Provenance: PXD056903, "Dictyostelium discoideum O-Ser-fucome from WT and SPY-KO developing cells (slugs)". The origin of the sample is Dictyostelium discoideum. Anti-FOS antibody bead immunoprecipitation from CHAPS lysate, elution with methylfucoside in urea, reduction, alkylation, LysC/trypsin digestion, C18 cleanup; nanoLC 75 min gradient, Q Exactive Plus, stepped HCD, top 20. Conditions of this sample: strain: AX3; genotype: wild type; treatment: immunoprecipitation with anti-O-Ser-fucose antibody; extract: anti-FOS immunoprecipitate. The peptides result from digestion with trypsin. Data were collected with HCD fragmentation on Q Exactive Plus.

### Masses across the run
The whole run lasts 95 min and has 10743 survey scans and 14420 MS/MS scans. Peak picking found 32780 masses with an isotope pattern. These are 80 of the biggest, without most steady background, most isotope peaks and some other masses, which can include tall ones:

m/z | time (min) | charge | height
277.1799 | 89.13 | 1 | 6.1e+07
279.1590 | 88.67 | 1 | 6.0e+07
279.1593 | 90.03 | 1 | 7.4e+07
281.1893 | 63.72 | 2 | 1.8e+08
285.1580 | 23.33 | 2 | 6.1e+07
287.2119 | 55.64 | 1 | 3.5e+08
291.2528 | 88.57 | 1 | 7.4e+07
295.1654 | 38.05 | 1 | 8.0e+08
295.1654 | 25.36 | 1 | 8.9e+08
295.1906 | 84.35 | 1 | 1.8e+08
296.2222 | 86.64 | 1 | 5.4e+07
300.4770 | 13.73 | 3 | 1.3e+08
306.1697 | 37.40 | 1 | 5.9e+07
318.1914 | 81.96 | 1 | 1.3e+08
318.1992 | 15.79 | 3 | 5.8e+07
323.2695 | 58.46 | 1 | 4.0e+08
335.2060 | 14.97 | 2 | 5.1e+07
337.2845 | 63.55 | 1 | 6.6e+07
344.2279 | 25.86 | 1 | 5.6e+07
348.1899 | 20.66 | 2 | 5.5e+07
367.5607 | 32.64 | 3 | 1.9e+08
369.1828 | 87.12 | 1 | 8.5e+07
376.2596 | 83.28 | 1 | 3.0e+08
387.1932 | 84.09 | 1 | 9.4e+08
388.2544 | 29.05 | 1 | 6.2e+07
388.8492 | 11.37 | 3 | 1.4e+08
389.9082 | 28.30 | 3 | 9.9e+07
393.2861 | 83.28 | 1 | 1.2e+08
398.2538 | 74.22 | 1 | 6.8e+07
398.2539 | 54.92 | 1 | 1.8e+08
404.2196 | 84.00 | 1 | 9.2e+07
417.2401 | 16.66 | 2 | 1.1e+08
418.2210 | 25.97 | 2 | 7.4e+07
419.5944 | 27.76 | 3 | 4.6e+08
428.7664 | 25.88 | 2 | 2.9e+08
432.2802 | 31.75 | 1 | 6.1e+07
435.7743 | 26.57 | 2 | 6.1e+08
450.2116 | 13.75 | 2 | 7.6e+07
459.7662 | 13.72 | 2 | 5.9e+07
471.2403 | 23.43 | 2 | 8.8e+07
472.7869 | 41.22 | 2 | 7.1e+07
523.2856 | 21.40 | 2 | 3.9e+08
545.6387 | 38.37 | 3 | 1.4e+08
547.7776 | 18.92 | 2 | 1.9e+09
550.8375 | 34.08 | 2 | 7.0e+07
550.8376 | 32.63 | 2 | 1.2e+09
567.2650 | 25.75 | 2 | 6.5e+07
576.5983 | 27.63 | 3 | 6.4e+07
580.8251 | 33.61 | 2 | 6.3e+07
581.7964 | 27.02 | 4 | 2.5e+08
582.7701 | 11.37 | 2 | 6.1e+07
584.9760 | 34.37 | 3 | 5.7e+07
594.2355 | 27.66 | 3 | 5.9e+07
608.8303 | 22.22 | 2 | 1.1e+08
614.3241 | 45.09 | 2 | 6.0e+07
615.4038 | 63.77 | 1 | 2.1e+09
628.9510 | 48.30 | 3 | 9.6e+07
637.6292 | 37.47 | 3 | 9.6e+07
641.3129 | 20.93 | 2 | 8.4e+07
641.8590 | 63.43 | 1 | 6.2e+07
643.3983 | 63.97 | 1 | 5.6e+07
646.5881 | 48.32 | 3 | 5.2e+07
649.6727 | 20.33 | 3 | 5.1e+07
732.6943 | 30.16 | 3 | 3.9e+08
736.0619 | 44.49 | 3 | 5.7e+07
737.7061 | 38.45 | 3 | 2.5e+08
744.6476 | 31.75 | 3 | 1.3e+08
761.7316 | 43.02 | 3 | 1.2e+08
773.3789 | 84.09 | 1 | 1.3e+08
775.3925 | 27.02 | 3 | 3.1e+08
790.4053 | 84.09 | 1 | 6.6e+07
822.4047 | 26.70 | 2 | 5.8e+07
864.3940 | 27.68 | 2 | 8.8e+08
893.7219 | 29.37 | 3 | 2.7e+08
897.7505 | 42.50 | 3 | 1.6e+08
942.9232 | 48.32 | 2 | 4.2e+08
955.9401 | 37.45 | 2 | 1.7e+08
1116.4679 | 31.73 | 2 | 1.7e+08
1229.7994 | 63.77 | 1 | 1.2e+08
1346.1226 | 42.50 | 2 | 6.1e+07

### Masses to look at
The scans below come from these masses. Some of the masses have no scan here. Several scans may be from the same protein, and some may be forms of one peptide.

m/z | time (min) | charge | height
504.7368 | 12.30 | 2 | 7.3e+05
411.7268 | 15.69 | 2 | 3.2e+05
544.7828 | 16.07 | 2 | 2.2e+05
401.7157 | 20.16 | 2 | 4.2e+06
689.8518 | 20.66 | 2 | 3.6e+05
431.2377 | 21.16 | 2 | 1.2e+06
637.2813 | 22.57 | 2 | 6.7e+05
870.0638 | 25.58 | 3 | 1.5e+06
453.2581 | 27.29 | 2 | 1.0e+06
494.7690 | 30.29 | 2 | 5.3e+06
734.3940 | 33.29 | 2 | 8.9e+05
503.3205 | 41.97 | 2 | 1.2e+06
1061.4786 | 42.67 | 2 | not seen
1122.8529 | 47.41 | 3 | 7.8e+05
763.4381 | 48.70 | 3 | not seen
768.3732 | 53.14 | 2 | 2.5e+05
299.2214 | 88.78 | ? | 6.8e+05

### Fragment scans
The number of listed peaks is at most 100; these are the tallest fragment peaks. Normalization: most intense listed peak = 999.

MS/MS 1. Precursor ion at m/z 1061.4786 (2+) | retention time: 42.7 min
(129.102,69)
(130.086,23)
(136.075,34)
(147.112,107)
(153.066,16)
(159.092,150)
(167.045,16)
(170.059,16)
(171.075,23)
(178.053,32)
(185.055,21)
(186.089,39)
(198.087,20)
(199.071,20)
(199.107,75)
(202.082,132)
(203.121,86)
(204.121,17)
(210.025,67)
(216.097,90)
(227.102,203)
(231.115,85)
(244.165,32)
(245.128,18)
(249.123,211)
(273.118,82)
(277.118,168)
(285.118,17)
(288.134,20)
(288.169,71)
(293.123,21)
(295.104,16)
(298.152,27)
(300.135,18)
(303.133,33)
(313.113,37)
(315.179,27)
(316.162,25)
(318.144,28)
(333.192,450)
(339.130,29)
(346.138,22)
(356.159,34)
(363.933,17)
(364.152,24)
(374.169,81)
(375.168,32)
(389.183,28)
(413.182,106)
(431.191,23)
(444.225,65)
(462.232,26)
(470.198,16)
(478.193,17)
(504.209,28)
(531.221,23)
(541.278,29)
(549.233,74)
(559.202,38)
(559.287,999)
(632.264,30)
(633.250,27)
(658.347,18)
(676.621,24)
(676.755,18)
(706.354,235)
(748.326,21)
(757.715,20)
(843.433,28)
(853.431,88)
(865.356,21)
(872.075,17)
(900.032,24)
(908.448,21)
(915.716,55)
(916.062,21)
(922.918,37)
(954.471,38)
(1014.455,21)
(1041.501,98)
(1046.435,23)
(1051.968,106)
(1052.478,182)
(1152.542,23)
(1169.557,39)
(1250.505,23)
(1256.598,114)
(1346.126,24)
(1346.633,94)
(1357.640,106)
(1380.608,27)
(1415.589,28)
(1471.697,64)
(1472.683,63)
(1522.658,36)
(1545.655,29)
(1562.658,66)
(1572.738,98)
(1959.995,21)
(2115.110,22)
Peptide: FESNATNTSQSTFFPEWK isolated at M+1
Certainty: confident
Source protein: Uncharacterized protein (DDB_G0273079, Q556W6)
Identified fragments:
- y(1)-H2O, 129.102
- y(1)-NH3, 130.086
- y(1), 147.112
- W immonium, 159.092
- int(NA), 186.089
- int(TN-H2O), 198.087
- int(PE-CO), 199.107
- int(SN), 202.082
- int(TN), 216.097
- int(PE), 227.102
- int(FP), 245.128
- a(2), 249.123
- int(SNA), 273.118
- b(2), 277.118
- y(2)-H2O, 315.179
- y(2)-NH3, 316.162
- y(2), 333.192
- b(3)-H2O, 346.138
- int(FPE-H2O), 356.159
- b(3), 364.152
- int(FPE), 374.169
- int(PEW), 413.182
- y(3)-H2O, 444.225
- y(3), 462.232
- b(4), 478.193
- b(5)-H2O, 531.221
- y(4)-H2O, 541.278
- b(5), 549.233
- y(4), 559.287
- b(6)-H2O, 632.264
- b(6)-NH3, 633.250
- y(5), 706.354
- y(6), 853.431
- b(8), 865.356
- y(16)++, 922.918
- y(7), 954.471
- y(8), 1041.501
- prec-H2O++, 1051.968
- prec-NH3++, 1052.478
- y(9)-NH3, 1152.542
- y(9), 1169.557
- b(12)-H2O, 1250.505
- y(10), 1256.598
- y(11), 1357.640
- b(13), 1415.589
- y(12), 1471.697
- b(14)-NH3, 1545.655
- b(14), 1562.658
- y(13), 1572.738

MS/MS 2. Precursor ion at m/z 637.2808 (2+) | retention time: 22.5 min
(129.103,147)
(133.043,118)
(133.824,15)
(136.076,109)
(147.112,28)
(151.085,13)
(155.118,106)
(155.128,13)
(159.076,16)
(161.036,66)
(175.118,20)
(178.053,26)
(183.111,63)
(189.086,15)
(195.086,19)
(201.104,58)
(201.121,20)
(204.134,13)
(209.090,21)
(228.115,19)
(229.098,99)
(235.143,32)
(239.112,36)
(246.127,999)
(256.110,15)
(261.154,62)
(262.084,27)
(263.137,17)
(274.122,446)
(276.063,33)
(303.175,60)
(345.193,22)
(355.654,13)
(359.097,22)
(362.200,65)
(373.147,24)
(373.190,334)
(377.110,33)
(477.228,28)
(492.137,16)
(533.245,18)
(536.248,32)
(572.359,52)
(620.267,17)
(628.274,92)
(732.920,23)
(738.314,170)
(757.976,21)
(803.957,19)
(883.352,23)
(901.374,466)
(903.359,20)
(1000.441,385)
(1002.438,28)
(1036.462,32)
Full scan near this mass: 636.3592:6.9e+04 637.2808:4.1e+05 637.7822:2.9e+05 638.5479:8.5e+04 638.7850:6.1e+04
Peptide: C[Carbamidomethyl]LVYTC[Carbamidomethyl]DTNK
Certainty: confident
Source protein: Protein psiI (psiI, Q54I92)
Identified fragments:
- y(1)-H2O, 129.103
- a(1), 133.043
- Y immonium, 136.076
- y(1), 147.112
- int(VY-CO), 235.143
- a(2), 246.127
- b(2)-H2O, 256.110
- y(2), 261.154
- int(TC[Carbamidomethyl]), 262.084
- int(VY), 263.137
- b(2), 274.122
- int(C[Carbamidomethyl]D), 276.063
- a(3), 345.193
- y(3), 362.200
- b(3), 373.190
- int(TC[Carbamidomethyl]D), 377.110
- y(4), 477.228
- b(4), 536.248
- prec-H2O++, 628.274
- y(6), 738.314
- y(7)-H2O, 883.352
- y(7), 901.374
- y(8), 1000.441

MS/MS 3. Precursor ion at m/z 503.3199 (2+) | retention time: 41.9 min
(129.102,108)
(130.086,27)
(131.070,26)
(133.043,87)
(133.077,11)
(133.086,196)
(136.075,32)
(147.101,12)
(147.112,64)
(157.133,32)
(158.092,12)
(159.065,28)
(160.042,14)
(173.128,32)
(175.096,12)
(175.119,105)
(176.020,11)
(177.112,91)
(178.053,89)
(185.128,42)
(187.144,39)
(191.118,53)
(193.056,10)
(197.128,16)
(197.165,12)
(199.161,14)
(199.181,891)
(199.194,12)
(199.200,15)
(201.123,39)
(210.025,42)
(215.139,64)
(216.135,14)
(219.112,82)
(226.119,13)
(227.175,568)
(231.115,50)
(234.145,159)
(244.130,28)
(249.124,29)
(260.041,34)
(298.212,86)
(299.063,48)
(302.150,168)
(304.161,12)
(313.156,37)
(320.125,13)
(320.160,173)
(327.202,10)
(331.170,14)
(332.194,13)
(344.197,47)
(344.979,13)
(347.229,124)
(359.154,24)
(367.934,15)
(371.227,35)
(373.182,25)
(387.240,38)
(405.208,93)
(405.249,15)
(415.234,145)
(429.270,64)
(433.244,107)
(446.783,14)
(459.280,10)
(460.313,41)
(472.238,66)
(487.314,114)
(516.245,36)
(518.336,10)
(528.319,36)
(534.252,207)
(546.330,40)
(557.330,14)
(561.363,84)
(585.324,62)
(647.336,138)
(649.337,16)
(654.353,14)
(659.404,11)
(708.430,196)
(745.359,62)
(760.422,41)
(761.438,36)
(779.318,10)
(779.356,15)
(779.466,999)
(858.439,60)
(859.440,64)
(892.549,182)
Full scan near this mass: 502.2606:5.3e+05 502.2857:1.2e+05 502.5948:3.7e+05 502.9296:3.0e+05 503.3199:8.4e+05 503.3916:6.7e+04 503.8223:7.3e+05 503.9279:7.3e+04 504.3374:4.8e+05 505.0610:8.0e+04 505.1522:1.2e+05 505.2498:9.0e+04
Peptide: ILAFTIISK
Certainty: confident
Source protein: Uncharacterized protein (DDB_G0275059, Q86I17)
Identified fragments:
- y(1)-H2O, 129.102
- y(1)-NH3, 130.086
- y(1), 147.112
- int(LA-CO), 157.133
- int(IS-CO), 173.128
- int(LA), 185.128
- int(TI-CO), 187.144
- int(AF-CO), 191.118
- int(TI-H2O), 197.128
- a(2), 199.181
- int(IS), 201.123
- int(TI), 215.139
- y(2)-H2O, 216.135
- int(AF), 219.112
- b(2), 227.175
- int(FT-H2O), 231.115
- y(2), 234.145
- int(FT), 249.124
- b(3), 298.212
- int(AFT-H2O), 302.150
- int(AFT), 320.160
- int(LAF), 332.194
- y(3), 347.229
- int(LAFT), 433.244
- y(8)++, 446.783
- y(4), 460.313
- a(5), 518.336
- b(5)-H2O, 528.319
- b(5), 546.330
- y(5), 561.363
- y(6), 708.430
- y(7), 779.466
- y(8), 892.549
Probably co-isolated: KDDILC[Carbamidomethyl]LLETER/3 at m/z 502.26, with y(1) 175.119, b(2) 244.130, y(2) 304.161, b(3) 359.154, y(3) 405.208, b(4) 472.238, y(4) 534.252, b(5) 585.324, y(5) 647.336, b(6) 745.359, y(6) 760.422, b(7) 858.439

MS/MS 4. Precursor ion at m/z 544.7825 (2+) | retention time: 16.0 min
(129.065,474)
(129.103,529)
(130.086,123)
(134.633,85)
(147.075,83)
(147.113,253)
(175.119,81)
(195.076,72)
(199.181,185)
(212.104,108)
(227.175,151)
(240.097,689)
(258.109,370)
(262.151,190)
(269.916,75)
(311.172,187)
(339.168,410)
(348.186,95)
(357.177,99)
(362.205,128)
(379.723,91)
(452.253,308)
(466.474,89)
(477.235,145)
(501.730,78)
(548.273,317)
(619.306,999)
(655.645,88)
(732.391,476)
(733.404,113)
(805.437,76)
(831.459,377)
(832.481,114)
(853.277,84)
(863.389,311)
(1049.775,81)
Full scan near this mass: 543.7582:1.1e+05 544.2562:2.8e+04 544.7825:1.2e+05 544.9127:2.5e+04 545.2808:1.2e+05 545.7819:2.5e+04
Peptide: EQVIAADSQK
Certainty: confident
Source protein: Uncharacterized protein (DDB_G0275059, Q86I17)
Identified fragments:
- y(1)-H2O, 129.103
- y(1)-NH3, 130.086
- y(1), 147.113
- b(2)-H2O, 240.097
- b(2), 258.109
- b(3)-H2O, 339.168
- b(3), 357.177
- y(3), 362.205
- b(4)-H2O, 452.253
- y(4), 477.235
- y(5), 548.273
- y(6), 619.306
- y(7), 732.391
- y(8), 831.459

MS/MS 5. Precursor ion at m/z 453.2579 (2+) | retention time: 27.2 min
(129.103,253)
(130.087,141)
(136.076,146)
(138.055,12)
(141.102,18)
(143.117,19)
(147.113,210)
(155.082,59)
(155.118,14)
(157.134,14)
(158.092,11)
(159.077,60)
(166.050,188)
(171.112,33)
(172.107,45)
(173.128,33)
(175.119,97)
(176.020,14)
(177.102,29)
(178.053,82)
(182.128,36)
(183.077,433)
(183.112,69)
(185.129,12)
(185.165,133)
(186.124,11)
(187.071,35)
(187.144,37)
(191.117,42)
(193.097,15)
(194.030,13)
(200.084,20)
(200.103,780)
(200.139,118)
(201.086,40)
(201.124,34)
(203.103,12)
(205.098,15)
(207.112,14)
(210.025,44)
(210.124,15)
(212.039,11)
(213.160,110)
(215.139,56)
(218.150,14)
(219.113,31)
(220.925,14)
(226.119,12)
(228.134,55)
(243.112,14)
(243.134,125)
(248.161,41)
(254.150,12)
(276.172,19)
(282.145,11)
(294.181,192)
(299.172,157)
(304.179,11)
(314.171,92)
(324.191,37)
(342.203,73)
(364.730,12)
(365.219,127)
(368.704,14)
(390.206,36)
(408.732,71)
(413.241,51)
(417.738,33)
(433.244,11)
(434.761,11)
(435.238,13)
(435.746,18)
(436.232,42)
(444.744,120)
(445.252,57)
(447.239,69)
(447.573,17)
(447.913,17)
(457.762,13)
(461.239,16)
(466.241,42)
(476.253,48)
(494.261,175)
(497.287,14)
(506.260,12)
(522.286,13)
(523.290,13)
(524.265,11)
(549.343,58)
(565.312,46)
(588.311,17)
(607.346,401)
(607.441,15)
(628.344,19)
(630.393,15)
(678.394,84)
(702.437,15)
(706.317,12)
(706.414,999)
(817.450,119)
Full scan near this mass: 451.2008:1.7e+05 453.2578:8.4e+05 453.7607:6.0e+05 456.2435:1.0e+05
Peptide: AQVIEAFK
Certainty: confident
Source protein: Calcium-binding EF-hand domain-containing protein (DDB_G0289563, Q54HC2)
Identified fragments:
- y(1)-H2O, 129.103
- y(1)-NH3, 130.087
- y(1), 147.113
- a(2), 172.107
- b(2)-NH3, 183.077
- int(VI-CO), 185.165
- int(AF-CO), 191.117
- b(2), 200.103
- int(QV-CO), 200.139
- int(EA), 201.086
- int(VI), 213.160
- int(IE-CO), 215.139
- int(AF), 219.113
- int(QV), 228.134
- int(IE), 243.134
- y(2)-H2O, 276.172
- b(3)-NH3, 282.145
- y(2), 294.181
- b(3), 299.172
- y(5)++, 304.179
- int(IEA), 314.171
- int(VIE-H2O), 324.191
- int(VIE), 342.203
- y(3), 365.219
- y(7)-H2O++, 408.732
- int(VIEA), 413.241
- y(7)++, 417.738
- prec-NH3++, 444.744
- int(IEAF), 461.239
- y(4)-H2O, 476.253
- y(4), 494.261
- b(5)-H2O, 523.290
- y(5), 607.346
- y(6), 706.414
- y(7)-NH3, 817.450

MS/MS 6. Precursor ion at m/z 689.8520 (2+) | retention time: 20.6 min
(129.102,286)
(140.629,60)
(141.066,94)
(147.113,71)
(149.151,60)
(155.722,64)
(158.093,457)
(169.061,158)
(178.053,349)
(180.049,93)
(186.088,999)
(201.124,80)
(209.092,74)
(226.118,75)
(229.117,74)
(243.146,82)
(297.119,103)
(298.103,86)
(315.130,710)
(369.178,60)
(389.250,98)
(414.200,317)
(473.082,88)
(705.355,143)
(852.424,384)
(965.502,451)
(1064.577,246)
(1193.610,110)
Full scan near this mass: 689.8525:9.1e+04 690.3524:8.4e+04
Peptide: NAEVIFNSDNKK
Certainty: confident
Source protein: Uncharacterized protein (DDB_G0275059, Q86I17)
Identified fragments:
- y(1)-H2O, 129.102
- y(1), 147.113
- a(2), 158.093
- b(2)-NH3, 169.061
- b(2), 186.088
- int(EV-CO), 201.124
- int(EV), 229.117
- int(NK), 243.146
- b(3)-H2O, 297.119
- b(3)-NH3, 298.103
- b(3), 315.130
- y(3), 389.250
- b(4), 414.200
- y(6), 705.355
- y(7), 852.424
- y(8), 965.502
- y(9), 1064.577
- y(10), 1193.610

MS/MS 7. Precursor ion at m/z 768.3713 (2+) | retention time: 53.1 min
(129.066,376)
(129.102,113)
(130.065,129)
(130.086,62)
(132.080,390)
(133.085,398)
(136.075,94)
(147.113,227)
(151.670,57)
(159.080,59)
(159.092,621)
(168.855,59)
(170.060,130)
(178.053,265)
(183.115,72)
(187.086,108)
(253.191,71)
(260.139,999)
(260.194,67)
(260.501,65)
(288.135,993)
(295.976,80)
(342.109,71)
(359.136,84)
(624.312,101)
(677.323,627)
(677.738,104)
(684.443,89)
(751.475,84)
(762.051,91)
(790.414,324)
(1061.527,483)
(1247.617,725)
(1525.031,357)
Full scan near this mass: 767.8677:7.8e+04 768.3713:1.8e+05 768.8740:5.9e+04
Peptide: TWWGDVLGNDMLK isolated at M+1
Certainty: confident
Source protein: Uncharacterized protein (DDB_G0273079, Q556W6)
Identified fragments:
- y(1)-H2O, 129.102
- y(1)-NH3, 130.086
- y(1), 147.113
- W immonium, 159.092
- a(2), 260.139
- y(2), 260.194
- b(2), 288.135
- int(WGD), 359.136
- y(11)++, 624.312
- y(6), 677.323
- y(7), 790.414
- y(10), 1061.527
- y(11), 1247.617

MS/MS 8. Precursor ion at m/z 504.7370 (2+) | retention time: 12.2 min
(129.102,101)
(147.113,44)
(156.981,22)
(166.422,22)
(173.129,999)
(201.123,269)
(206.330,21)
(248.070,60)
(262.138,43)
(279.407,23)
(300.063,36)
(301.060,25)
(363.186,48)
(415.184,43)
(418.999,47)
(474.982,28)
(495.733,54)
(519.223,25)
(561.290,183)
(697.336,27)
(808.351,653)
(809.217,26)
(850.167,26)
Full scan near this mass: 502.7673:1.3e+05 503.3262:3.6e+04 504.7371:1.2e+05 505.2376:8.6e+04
Peptide: TVSC[Carbamidomethyl]PTTDK
Certainty: probable
Source protein: Protein psiI (psiI, Q54I92)
Identified fragments:
- y(1)-H2O, 129.102
- y(1), 147.113
- a(2), 173.129
- b(2), 201.123
- int(SC[Carbamidomethyl]), 248.070
- y(2), 262.138
- y(3), 363.186
- int(PTTD), 415.184
- prec-H2O++, 495.733
- y(5), 561.290
- y(7), 808.351

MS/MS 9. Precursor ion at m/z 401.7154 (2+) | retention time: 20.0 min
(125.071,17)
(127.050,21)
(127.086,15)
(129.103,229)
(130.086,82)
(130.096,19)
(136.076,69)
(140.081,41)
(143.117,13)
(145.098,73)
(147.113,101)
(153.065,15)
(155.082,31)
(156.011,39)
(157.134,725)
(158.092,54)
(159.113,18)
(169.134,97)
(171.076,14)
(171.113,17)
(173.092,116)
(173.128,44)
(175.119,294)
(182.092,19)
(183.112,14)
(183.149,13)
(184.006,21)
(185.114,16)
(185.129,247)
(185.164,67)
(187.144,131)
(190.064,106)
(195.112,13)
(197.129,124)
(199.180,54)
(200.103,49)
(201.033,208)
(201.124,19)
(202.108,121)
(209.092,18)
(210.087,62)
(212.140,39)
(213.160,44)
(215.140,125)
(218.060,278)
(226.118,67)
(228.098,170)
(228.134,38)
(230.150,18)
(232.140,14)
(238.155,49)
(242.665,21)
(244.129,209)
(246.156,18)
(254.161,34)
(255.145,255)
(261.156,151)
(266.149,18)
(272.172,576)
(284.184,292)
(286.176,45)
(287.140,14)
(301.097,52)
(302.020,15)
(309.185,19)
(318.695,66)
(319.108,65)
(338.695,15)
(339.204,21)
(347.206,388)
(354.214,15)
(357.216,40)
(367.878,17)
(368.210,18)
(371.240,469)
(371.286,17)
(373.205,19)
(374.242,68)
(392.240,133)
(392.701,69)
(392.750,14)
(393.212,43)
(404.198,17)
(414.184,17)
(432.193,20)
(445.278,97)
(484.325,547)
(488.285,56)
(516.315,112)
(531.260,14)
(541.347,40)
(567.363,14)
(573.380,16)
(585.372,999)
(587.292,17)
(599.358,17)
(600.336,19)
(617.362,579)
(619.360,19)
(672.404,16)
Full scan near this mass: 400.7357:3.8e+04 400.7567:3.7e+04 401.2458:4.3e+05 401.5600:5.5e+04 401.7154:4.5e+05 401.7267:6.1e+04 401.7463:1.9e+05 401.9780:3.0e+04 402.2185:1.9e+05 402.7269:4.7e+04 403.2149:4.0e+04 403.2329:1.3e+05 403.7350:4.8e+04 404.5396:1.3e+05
Peptide: GC[Carbamidomethyl]TLVPR
Certainty: confident
Source protein: Protein psiI (psiI, Q54I92)
Identified fragments:
- y(1)-NH3, 158.092
- int(VP-CO), 169.134
- y(1), 175.119
- int(LV-CO), 185.164
- int(TL-CO), 187.144
- a(2), 190.064
- int(VP), 197.129
- int(LV), 213.160
- int(TL), 215.140
- b(2), 218.060
- y(4)++, 242.665
- y(2)-H2O, 254.161
- y(2)-NH3, 255.145
- y(2), 272.172
- y(5)-H2O++, 284.184
- b(3)-H2O, 301.097
- b(3), 319.108
- y(3)-NH3, 354.214
- y(3), 371.240
- y(6)++, 373.205
- a(4), 404.198
- b(4)-H2O, 414.184
- b(4), 432.193
- y(4), 484.325
- b(5), 531.260
- y(5)-H2O, 567.363
- y(5), 585.372

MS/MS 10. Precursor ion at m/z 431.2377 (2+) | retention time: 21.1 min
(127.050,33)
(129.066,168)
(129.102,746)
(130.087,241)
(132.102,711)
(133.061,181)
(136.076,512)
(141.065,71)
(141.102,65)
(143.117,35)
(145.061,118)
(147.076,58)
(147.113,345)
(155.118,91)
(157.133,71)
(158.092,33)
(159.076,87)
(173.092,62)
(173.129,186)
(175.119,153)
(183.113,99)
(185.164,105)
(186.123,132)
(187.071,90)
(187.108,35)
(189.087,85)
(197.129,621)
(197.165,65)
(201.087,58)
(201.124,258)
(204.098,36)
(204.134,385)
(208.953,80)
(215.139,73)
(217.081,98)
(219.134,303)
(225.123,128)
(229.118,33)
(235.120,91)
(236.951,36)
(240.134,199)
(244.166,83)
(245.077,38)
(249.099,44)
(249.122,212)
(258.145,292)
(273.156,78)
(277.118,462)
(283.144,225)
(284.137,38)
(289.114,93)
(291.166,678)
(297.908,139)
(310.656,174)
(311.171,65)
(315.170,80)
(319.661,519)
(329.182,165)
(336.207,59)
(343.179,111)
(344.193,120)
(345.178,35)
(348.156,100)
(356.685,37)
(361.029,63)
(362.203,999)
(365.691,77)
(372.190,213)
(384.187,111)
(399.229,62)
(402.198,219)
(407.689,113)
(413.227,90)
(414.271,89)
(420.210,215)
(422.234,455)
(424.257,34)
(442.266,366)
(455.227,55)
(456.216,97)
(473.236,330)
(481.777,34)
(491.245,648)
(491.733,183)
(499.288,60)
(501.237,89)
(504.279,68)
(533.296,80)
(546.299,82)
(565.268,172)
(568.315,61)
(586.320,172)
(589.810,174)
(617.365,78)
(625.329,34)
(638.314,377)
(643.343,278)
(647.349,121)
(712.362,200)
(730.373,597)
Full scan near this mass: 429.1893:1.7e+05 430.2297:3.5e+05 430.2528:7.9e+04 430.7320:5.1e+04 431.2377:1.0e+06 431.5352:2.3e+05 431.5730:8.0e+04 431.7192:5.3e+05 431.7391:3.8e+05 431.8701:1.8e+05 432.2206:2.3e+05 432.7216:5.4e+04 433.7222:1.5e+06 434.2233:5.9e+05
Peptide: KEAIGSGSL
Certainty: confident
Source protein: Uncharacterized protein (DDB_G0273079, Q556W6)
Identified fragments:
- y(1), 132.102
- y(2)-H2O, 201.124
- y(2), 219.134
- b(2)-H2O, 240.134
- b(2), 258.145
- int(GSGS), 289.114
- b(3)-H2O, 311.171
- b(3), 329.182
- y(4)-H2O, 345.178
- b(8)-H2O++, 356.685
- b(8)++, 365.691
- y(5)-H2O, 402.198
- a(4), 414.271
- y(5), 420.210
- prec-H2O++, 422.234
- b(4)-H2O, 424.257
- b(4), 442.266
- b(5), 499.288
- y(6), 533.296
- b(6)-H2O, 568.315
- b(6), 586.320
- b(7)-H2O, 625.329
- b(7), 643.343
- b(8)-H2O, 712.362
- b(8), 730.373

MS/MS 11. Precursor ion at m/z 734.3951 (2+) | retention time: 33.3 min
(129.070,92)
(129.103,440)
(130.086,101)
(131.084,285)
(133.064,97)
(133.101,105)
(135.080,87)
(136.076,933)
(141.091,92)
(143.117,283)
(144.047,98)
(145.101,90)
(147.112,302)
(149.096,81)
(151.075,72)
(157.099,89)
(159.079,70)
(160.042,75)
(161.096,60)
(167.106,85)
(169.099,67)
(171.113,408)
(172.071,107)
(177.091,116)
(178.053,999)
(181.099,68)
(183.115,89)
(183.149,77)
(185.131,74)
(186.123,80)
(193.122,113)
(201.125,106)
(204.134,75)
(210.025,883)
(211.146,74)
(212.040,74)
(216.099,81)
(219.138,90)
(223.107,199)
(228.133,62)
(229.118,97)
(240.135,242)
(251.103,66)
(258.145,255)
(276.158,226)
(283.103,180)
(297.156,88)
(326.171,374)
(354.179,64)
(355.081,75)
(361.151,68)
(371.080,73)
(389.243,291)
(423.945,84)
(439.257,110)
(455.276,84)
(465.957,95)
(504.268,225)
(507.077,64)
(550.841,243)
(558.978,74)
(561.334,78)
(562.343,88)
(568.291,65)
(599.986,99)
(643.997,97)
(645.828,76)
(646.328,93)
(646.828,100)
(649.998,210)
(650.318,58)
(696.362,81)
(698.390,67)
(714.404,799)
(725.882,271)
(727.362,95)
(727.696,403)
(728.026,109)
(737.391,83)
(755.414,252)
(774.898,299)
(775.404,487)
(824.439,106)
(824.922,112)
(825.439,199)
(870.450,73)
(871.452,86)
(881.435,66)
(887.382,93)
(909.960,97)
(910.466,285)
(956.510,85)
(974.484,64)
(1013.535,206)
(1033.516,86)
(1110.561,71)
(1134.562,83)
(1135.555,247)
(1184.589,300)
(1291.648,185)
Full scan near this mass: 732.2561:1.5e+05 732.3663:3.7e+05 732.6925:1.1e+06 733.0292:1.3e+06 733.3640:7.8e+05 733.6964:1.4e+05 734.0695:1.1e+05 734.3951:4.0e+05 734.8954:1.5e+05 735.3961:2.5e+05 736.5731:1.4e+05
Peptide: IGIGNGNQPIDLEK
Certainty: confident
Source protein: Uncharacterized protein (DDB_G0275059, Q86I17)
Identified fragments:
- y(1)-H2O, 129.103
- y(1)-NH3, 130.086
- a(2), 143.117
- y(1), 147.112
- b(2), 171.113
- int(GIG), 228.133
- y(2)-H2O, 258.145
- y(2), 276.158
- int(PID), 326.171
- y(3), 389.243
- int(PIDL), 439.257
- y(4), 504.268
- y(6), 714.404
- prec-NH3++, 725.882
- y(7)-H2O, 824.439
- y(7)-NH3, 825.439
- y(8), 956.510
- y(9), 1013.535
- y(10)-NH3, 1110.561
- y(11), 1184.589

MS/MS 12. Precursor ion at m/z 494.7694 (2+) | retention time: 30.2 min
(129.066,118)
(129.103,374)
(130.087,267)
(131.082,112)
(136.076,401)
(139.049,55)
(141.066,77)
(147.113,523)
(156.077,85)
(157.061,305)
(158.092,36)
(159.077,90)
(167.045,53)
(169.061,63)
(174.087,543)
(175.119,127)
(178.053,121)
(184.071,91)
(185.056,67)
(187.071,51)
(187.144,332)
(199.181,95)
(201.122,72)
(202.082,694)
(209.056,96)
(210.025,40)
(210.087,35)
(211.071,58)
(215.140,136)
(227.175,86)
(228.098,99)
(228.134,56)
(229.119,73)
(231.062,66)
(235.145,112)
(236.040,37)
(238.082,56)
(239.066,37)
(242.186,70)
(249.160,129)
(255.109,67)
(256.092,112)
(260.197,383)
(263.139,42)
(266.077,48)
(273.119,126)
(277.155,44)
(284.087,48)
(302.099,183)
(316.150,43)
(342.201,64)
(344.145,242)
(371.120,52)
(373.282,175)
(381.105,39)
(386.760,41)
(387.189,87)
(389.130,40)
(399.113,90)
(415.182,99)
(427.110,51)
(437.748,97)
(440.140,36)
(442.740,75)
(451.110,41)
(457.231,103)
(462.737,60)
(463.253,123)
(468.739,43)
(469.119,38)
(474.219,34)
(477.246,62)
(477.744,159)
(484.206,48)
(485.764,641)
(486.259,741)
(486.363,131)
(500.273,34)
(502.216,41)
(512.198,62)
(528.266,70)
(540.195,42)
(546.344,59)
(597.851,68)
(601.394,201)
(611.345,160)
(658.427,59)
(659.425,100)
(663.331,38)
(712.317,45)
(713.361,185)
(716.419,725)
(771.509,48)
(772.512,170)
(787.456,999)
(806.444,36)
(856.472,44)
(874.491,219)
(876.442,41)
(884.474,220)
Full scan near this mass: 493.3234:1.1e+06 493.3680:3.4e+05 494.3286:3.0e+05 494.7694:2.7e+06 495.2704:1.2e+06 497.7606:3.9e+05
Peptide: NSADDLLLK
Certainty: confident
Source protein: Uncharacterized protein (DDB_G0273079, Q556W6)
Identified fragments:
- y(1)-H2O, 129.103
- y(1)-NH3, 130.087
- int(SA-CO), 131.082
- int(SA-H2O), 141.066
- y(1), 147.113
- int(SA), 159.077
- a(2), 174.087
- b(2)-H2O, 184.071
- b(2)-NH3, 185.056
- int(AD), 187.071
- int(LL-CO), 199.181
- int(DL-CO), 201.122
- b(2), 202.082
- int(LL), 227.175
- int(DL), 229.119
- int(DD), 231.062
- y(2)-H2O, 242.186
- b(3)-H2O, 255.109
- b(3)-NH3, 256.092
- y(2), 260.197
- b(3), 273.119
- int(ADD), 302.099
- int(DLL), 342.201
- int(DDL), 344.145
- b(4)-NH3, 371.120
- y(3), 373.282
- int(SADD), 389.130
- int(ADDL), 415.182
- y(8)++, 437.748
- int(DDLL), 457.231
- prec-H2O++, 485.764
- prec-NH3++, 486.259
- y(4), 486.363
- y(5), 601.394
- b(7)-NH3, 712.317
- y(6), 716.419
- y(7), 787.456
- y(8)-H2O, 856.472
- y(8), 874.491

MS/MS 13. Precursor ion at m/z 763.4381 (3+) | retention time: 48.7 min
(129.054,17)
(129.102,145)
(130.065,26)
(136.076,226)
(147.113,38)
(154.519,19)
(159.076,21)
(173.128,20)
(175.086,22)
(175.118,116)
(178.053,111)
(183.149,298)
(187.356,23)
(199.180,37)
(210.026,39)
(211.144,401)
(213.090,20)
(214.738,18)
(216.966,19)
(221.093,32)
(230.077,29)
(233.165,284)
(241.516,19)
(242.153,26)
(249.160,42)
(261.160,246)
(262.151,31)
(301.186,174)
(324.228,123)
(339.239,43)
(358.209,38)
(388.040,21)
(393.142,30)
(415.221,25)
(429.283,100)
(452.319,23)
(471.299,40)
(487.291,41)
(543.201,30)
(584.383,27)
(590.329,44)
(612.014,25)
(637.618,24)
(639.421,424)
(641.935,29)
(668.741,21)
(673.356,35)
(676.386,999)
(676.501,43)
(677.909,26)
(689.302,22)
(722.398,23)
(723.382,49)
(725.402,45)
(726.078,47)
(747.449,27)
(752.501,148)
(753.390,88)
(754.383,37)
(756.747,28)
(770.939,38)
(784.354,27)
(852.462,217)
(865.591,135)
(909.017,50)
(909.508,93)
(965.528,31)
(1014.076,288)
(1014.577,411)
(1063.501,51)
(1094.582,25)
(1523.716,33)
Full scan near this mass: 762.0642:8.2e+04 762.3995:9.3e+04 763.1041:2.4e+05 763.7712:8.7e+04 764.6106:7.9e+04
Peptide: IFPLIYGESTSDVIIPIKGPK isolated at M+1
Certainty: confident
Source protein: Uncharacterized protein (DDB_G0275059, Q86I17)
Identified fragments:
- y(1)-H2O, 129.102
- Y immonium, 136.076
- y(1), 147.113
- a(2), 233.165
- b(2), 261.160
- y(3), 301.186
- int(PLI), 324.228
- int(PIK), 339.239
- b(3), 358.209
- int(SDVI), 415.221
- y(4), 429.283
- b(4), 471.299
- int(PLIY), 487.291
- b(5), 584.383
- y(6), 639.421
- int(PLIYGE), 673.356
- y(19)+++, 676.386
- y(13)++, 677.909
- b(6), 747.449
- y(7), 752.501
- y(15)++, 770.939
- y(16)++, 852.462
- y(8), 865.591
- y(17)++, 909.017
- y(19)++, 1014.076
- y(19)++ isotope, 1014.577

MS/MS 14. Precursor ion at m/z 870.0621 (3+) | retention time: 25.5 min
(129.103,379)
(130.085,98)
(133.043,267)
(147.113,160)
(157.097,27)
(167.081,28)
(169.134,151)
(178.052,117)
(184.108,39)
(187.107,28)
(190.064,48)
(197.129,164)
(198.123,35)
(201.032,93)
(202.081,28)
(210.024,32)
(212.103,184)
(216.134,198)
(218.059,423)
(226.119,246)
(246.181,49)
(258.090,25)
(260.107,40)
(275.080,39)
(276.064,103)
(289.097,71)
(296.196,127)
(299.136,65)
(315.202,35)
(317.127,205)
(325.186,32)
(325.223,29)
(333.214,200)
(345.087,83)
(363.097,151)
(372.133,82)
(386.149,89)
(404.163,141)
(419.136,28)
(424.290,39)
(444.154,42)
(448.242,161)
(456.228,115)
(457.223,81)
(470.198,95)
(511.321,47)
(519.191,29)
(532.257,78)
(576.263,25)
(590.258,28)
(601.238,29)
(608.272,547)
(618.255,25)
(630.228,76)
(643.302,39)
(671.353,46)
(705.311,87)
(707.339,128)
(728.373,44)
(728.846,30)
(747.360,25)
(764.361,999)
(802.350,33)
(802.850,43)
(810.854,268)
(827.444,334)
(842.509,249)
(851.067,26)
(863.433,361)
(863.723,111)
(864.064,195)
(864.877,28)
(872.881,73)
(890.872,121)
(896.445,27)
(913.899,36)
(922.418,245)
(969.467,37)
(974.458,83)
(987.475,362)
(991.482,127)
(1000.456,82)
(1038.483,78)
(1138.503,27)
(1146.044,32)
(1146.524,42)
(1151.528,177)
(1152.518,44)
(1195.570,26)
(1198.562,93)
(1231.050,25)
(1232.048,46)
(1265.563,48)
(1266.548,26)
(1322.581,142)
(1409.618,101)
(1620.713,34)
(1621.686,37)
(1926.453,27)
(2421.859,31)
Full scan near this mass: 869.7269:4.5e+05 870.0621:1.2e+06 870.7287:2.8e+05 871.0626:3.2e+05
Peptide: GC[Carbamidomethyl]VSKPVVC[Carbamidomethyl]PNSGNC[Carbamidomethyl]QVGVC[Carbamidomethyl]DSVK isolated at M+1
Certainty: confident
Source protein: Protein psiI (psiI, Q54I92)
Identified fragments:
- y(1)-H2O, 129.103
- y(1)-NH3, 130.085
- C(cam) immonium, 133.043
- y(1), 147.113
- int(VG), 157.097
- int(PV-CO), 169.134
- int(PN-CO), 184.108
- int(VS), 187.107
- a(2), 190.064
- int(PV), 197.129
- int(SK-H2O), 198.123
- int(NS), 202.081
- int(PN), 212.103
- int(SK), 216.134
- b(2), 218.059
- y(2), 246.181
- int(C[Carbamidomethyl]P), 258.090
- int(C[Carbamidomethyl]V), 260.107
- int(NC[Carbamidomethyl]), 275.080
- int(C[Carbamidomethyl]D), 276.064
- int(C[Carbamidomethyl]Q), 289.097
- int(PVV), 296.196
- int(PNS), 299.136
- y(3)-H2O, 315.202
- b(3), 317.127
- int(KPV), 325.223
- y(3), 333.214
- int(C[Carbamidomethyl]DS-H2O), 345.087
- int(C[Carbamidomethyl]DS), 363.097
- int(C[Carbamidomethyl]PN), 372.133
- b(4)-H2O, 386.149
- b(4), 404.163
- int(SGNC[Carbamidomethyl]), 419.136
- int(KPVV), 424.290
- y(4), 448.242
- int(PVVC[Carbamidomethyl]), 456.228
- int(PNSGN), 470.198
- b(5), 532.257
- y(10)++, 576.263
- y(5)-H2O, 590.258
- y(5), 608.272
- int(PNSGNC[Carbamidomethyl]), 630.228
- b(12)++, 643.302
- y(13)++, 705.311
- y(6), 707.339
- b(7), 728.373
- b(14)++, 728.846
- y(7), 764.361
- y(15)-NH3++, 802.350
- y(15)-NH3++ isotope, 802.850
- y(15)++, 810.854
- b(8), 827.444
- y(8), 863.433
- prec-H2O+++, 863.723
- prec-NH3+++, 864.064
- b(16)++, 872.881
- y(16)++, 890.872
- b(17)-NH3++, 913.899
- b(17)++, 922.418
- b(9)-H2O, 969.467
- y(9)-NH3, 974.458
- b(9), 987.475
- y(9), 991.482
- b(19)++, 1000.456
- y(19)++, 1038.483
- y(21)++, 1146.044
- y(10), 1151.528
- y(22)++, 1195.570
- b(11), 1198.562
- b(23)++, 1231.050
- y(11), 1265.563
- y(12), 1322.581
- y(13), 1409.618
- y(15), 1620.713

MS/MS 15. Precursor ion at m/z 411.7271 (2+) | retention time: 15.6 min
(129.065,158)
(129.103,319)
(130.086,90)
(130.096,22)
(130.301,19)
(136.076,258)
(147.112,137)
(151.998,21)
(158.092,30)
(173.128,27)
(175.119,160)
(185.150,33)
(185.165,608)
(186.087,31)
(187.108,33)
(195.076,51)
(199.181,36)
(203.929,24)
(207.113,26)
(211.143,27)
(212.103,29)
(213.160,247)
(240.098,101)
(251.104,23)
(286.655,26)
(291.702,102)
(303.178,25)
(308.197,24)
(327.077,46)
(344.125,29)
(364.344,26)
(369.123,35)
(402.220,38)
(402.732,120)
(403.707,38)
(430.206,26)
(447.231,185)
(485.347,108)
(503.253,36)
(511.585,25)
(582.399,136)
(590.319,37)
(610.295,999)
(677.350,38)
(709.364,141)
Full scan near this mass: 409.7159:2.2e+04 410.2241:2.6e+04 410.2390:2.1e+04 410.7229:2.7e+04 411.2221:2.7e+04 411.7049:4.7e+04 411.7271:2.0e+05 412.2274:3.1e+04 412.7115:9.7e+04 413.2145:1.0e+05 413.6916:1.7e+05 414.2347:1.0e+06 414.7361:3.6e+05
Peptide: IVYSGQR
Certainty: confident
Source protein: Transmembrane emp24 domain-containing protein A (empA, Q769F9)
Identified fragments:
- Y immonium, 136.076
- y(1)-NH3, 158.092
- y(1), 175.119
- a(2), 185.165
- int(GQ), 186.087
- b(2), 213.160
- int(YS), 251.104
- y(2), 303.178
- y(4)-NH3, 430.206
- y(4), 447.231
- y(5), 610.295
- y(6), 709.364

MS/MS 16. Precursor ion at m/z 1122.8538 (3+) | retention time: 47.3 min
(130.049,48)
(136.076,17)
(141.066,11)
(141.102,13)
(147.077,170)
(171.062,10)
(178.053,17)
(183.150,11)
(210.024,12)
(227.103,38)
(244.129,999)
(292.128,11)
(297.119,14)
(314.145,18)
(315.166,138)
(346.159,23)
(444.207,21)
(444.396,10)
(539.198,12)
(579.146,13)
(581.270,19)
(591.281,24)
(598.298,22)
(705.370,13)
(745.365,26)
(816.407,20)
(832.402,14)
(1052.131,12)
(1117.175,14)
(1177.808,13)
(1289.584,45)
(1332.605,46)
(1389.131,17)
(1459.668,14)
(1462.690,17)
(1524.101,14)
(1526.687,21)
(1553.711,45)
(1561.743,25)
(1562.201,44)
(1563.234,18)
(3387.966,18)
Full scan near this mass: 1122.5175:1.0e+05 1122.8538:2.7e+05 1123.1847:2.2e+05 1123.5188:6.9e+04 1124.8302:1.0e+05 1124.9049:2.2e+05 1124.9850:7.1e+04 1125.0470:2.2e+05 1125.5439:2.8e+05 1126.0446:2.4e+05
Peptide: ANQGQVFASSNANPLYQQSNNGGENALFEAPQ isolated at M+1
Certainty: possible
Alternatives: ANQGQVFASSNANPLYQQSNN[Deamidated]GGENALFEAPQ (unlikely); ANQGQVFASSNANPLYQQSN[Deamidated]NGGENALFEAPQ (unlikely); ANQGQVFASSNANPLYQQSNNGGEN[Deamidated]ALFEAPQ (unlikely)
Source protein: Protein psiI (psiI, Q54I92)
Identified fragments, assuming the first:
- y(1)-NH3, 130.049
- Y immonium, 136.076
- y(1), 147.077
- y(2)-NH3, 227.103
- y(2), 244.129
- int(YQ), 292.128
- b(3)-NH3, 297.119
- b(3), 314.145
- y(3), 315.166
- y(4), 444.207
- b(6)-NH3, 581.270
- y(5), 591.281
- b(6), 598.298
- b(7), 745.365
- b(8), 816.407
- b(13), 1289.584

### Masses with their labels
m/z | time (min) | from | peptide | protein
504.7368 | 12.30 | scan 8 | TVSC[Carbamidomethyl]PTTDK | psiI
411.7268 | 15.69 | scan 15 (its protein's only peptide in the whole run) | IVYSGQR | empA (rests on one peptide)
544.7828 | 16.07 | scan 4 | EQVIAADSQK | Uncharacterized protein (Q86I17)
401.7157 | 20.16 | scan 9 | GC[Carbamidomethyl]TLVPR | psiI
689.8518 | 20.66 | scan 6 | NAEVIFNSDNKK | Uncharacterized protein (Q86I17)
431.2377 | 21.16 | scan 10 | KEAIGSGSL | Uncharacterized protein (Q556W6)
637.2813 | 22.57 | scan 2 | C[Carbamidomethyl]LVYTC[Carbamidomethyl]DTNK | psiI
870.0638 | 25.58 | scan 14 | GC[Carbamidomethyl]VSKPVVC[Carbamidomethyl]PNSGNC[Carbamidomethyl]QVGVC[Carbamidomethyl]DSVK isolated at M+1 | psiI
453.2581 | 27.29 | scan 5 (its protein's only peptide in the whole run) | AQVIEAFK | Calcium-binding EF-hand domain-containing protein (Q54HC2) (rests on one peptide)
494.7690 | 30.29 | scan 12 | NSADDLLLK | Uncharacterized protein (Q556W6)
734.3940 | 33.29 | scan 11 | IGIGNGNQPIDLEK | Uncharacterized protein (Q86I17)
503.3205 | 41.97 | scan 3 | ILAFTIISK | Uncharacterized protein (Q86I17)
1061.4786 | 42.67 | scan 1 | FESNATNTSQSTFFPEWK isolated at M+1 | Uncharacterized protein (Q556W6)
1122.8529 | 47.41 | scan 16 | ANQGQVFASSNANPLYQQSNNGGENALFEAPQ isolated at M+1 (uncertain) | psiI
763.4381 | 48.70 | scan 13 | IFPLIYGESTSDVIIPIKGPK isolated at M+1 | Uncharacterized protein (Q86I17)
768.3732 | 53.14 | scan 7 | TWWGDVLGNDMLK isolated at M+1 | Uncharacterized protein (Q556W6)
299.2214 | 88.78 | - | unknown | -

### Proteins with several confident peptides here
- Scans 1, 7, 10 and 12: 4 peptides of Uncharacterized protein (DDB_G0273079, Q556W6). These scans cover residues 23-35, 78-95, 102-110 and 116-124 of its 124 residues.
- Scans 2, 8, 9, 14 and 16: 5 peptides of Protein psiI (psiI, Q54I92). These scans cover residues 540-589 and 688-719 of its 719 residues.
- Scans 3, 4, 6, 11 and 13: 5 peptides of Uncharacterized protein (DDB_G0275059, Q86I17). These scans cover residues 25-34, 43-51, 148-161, 209-229 and 249-260 of its 271 residues.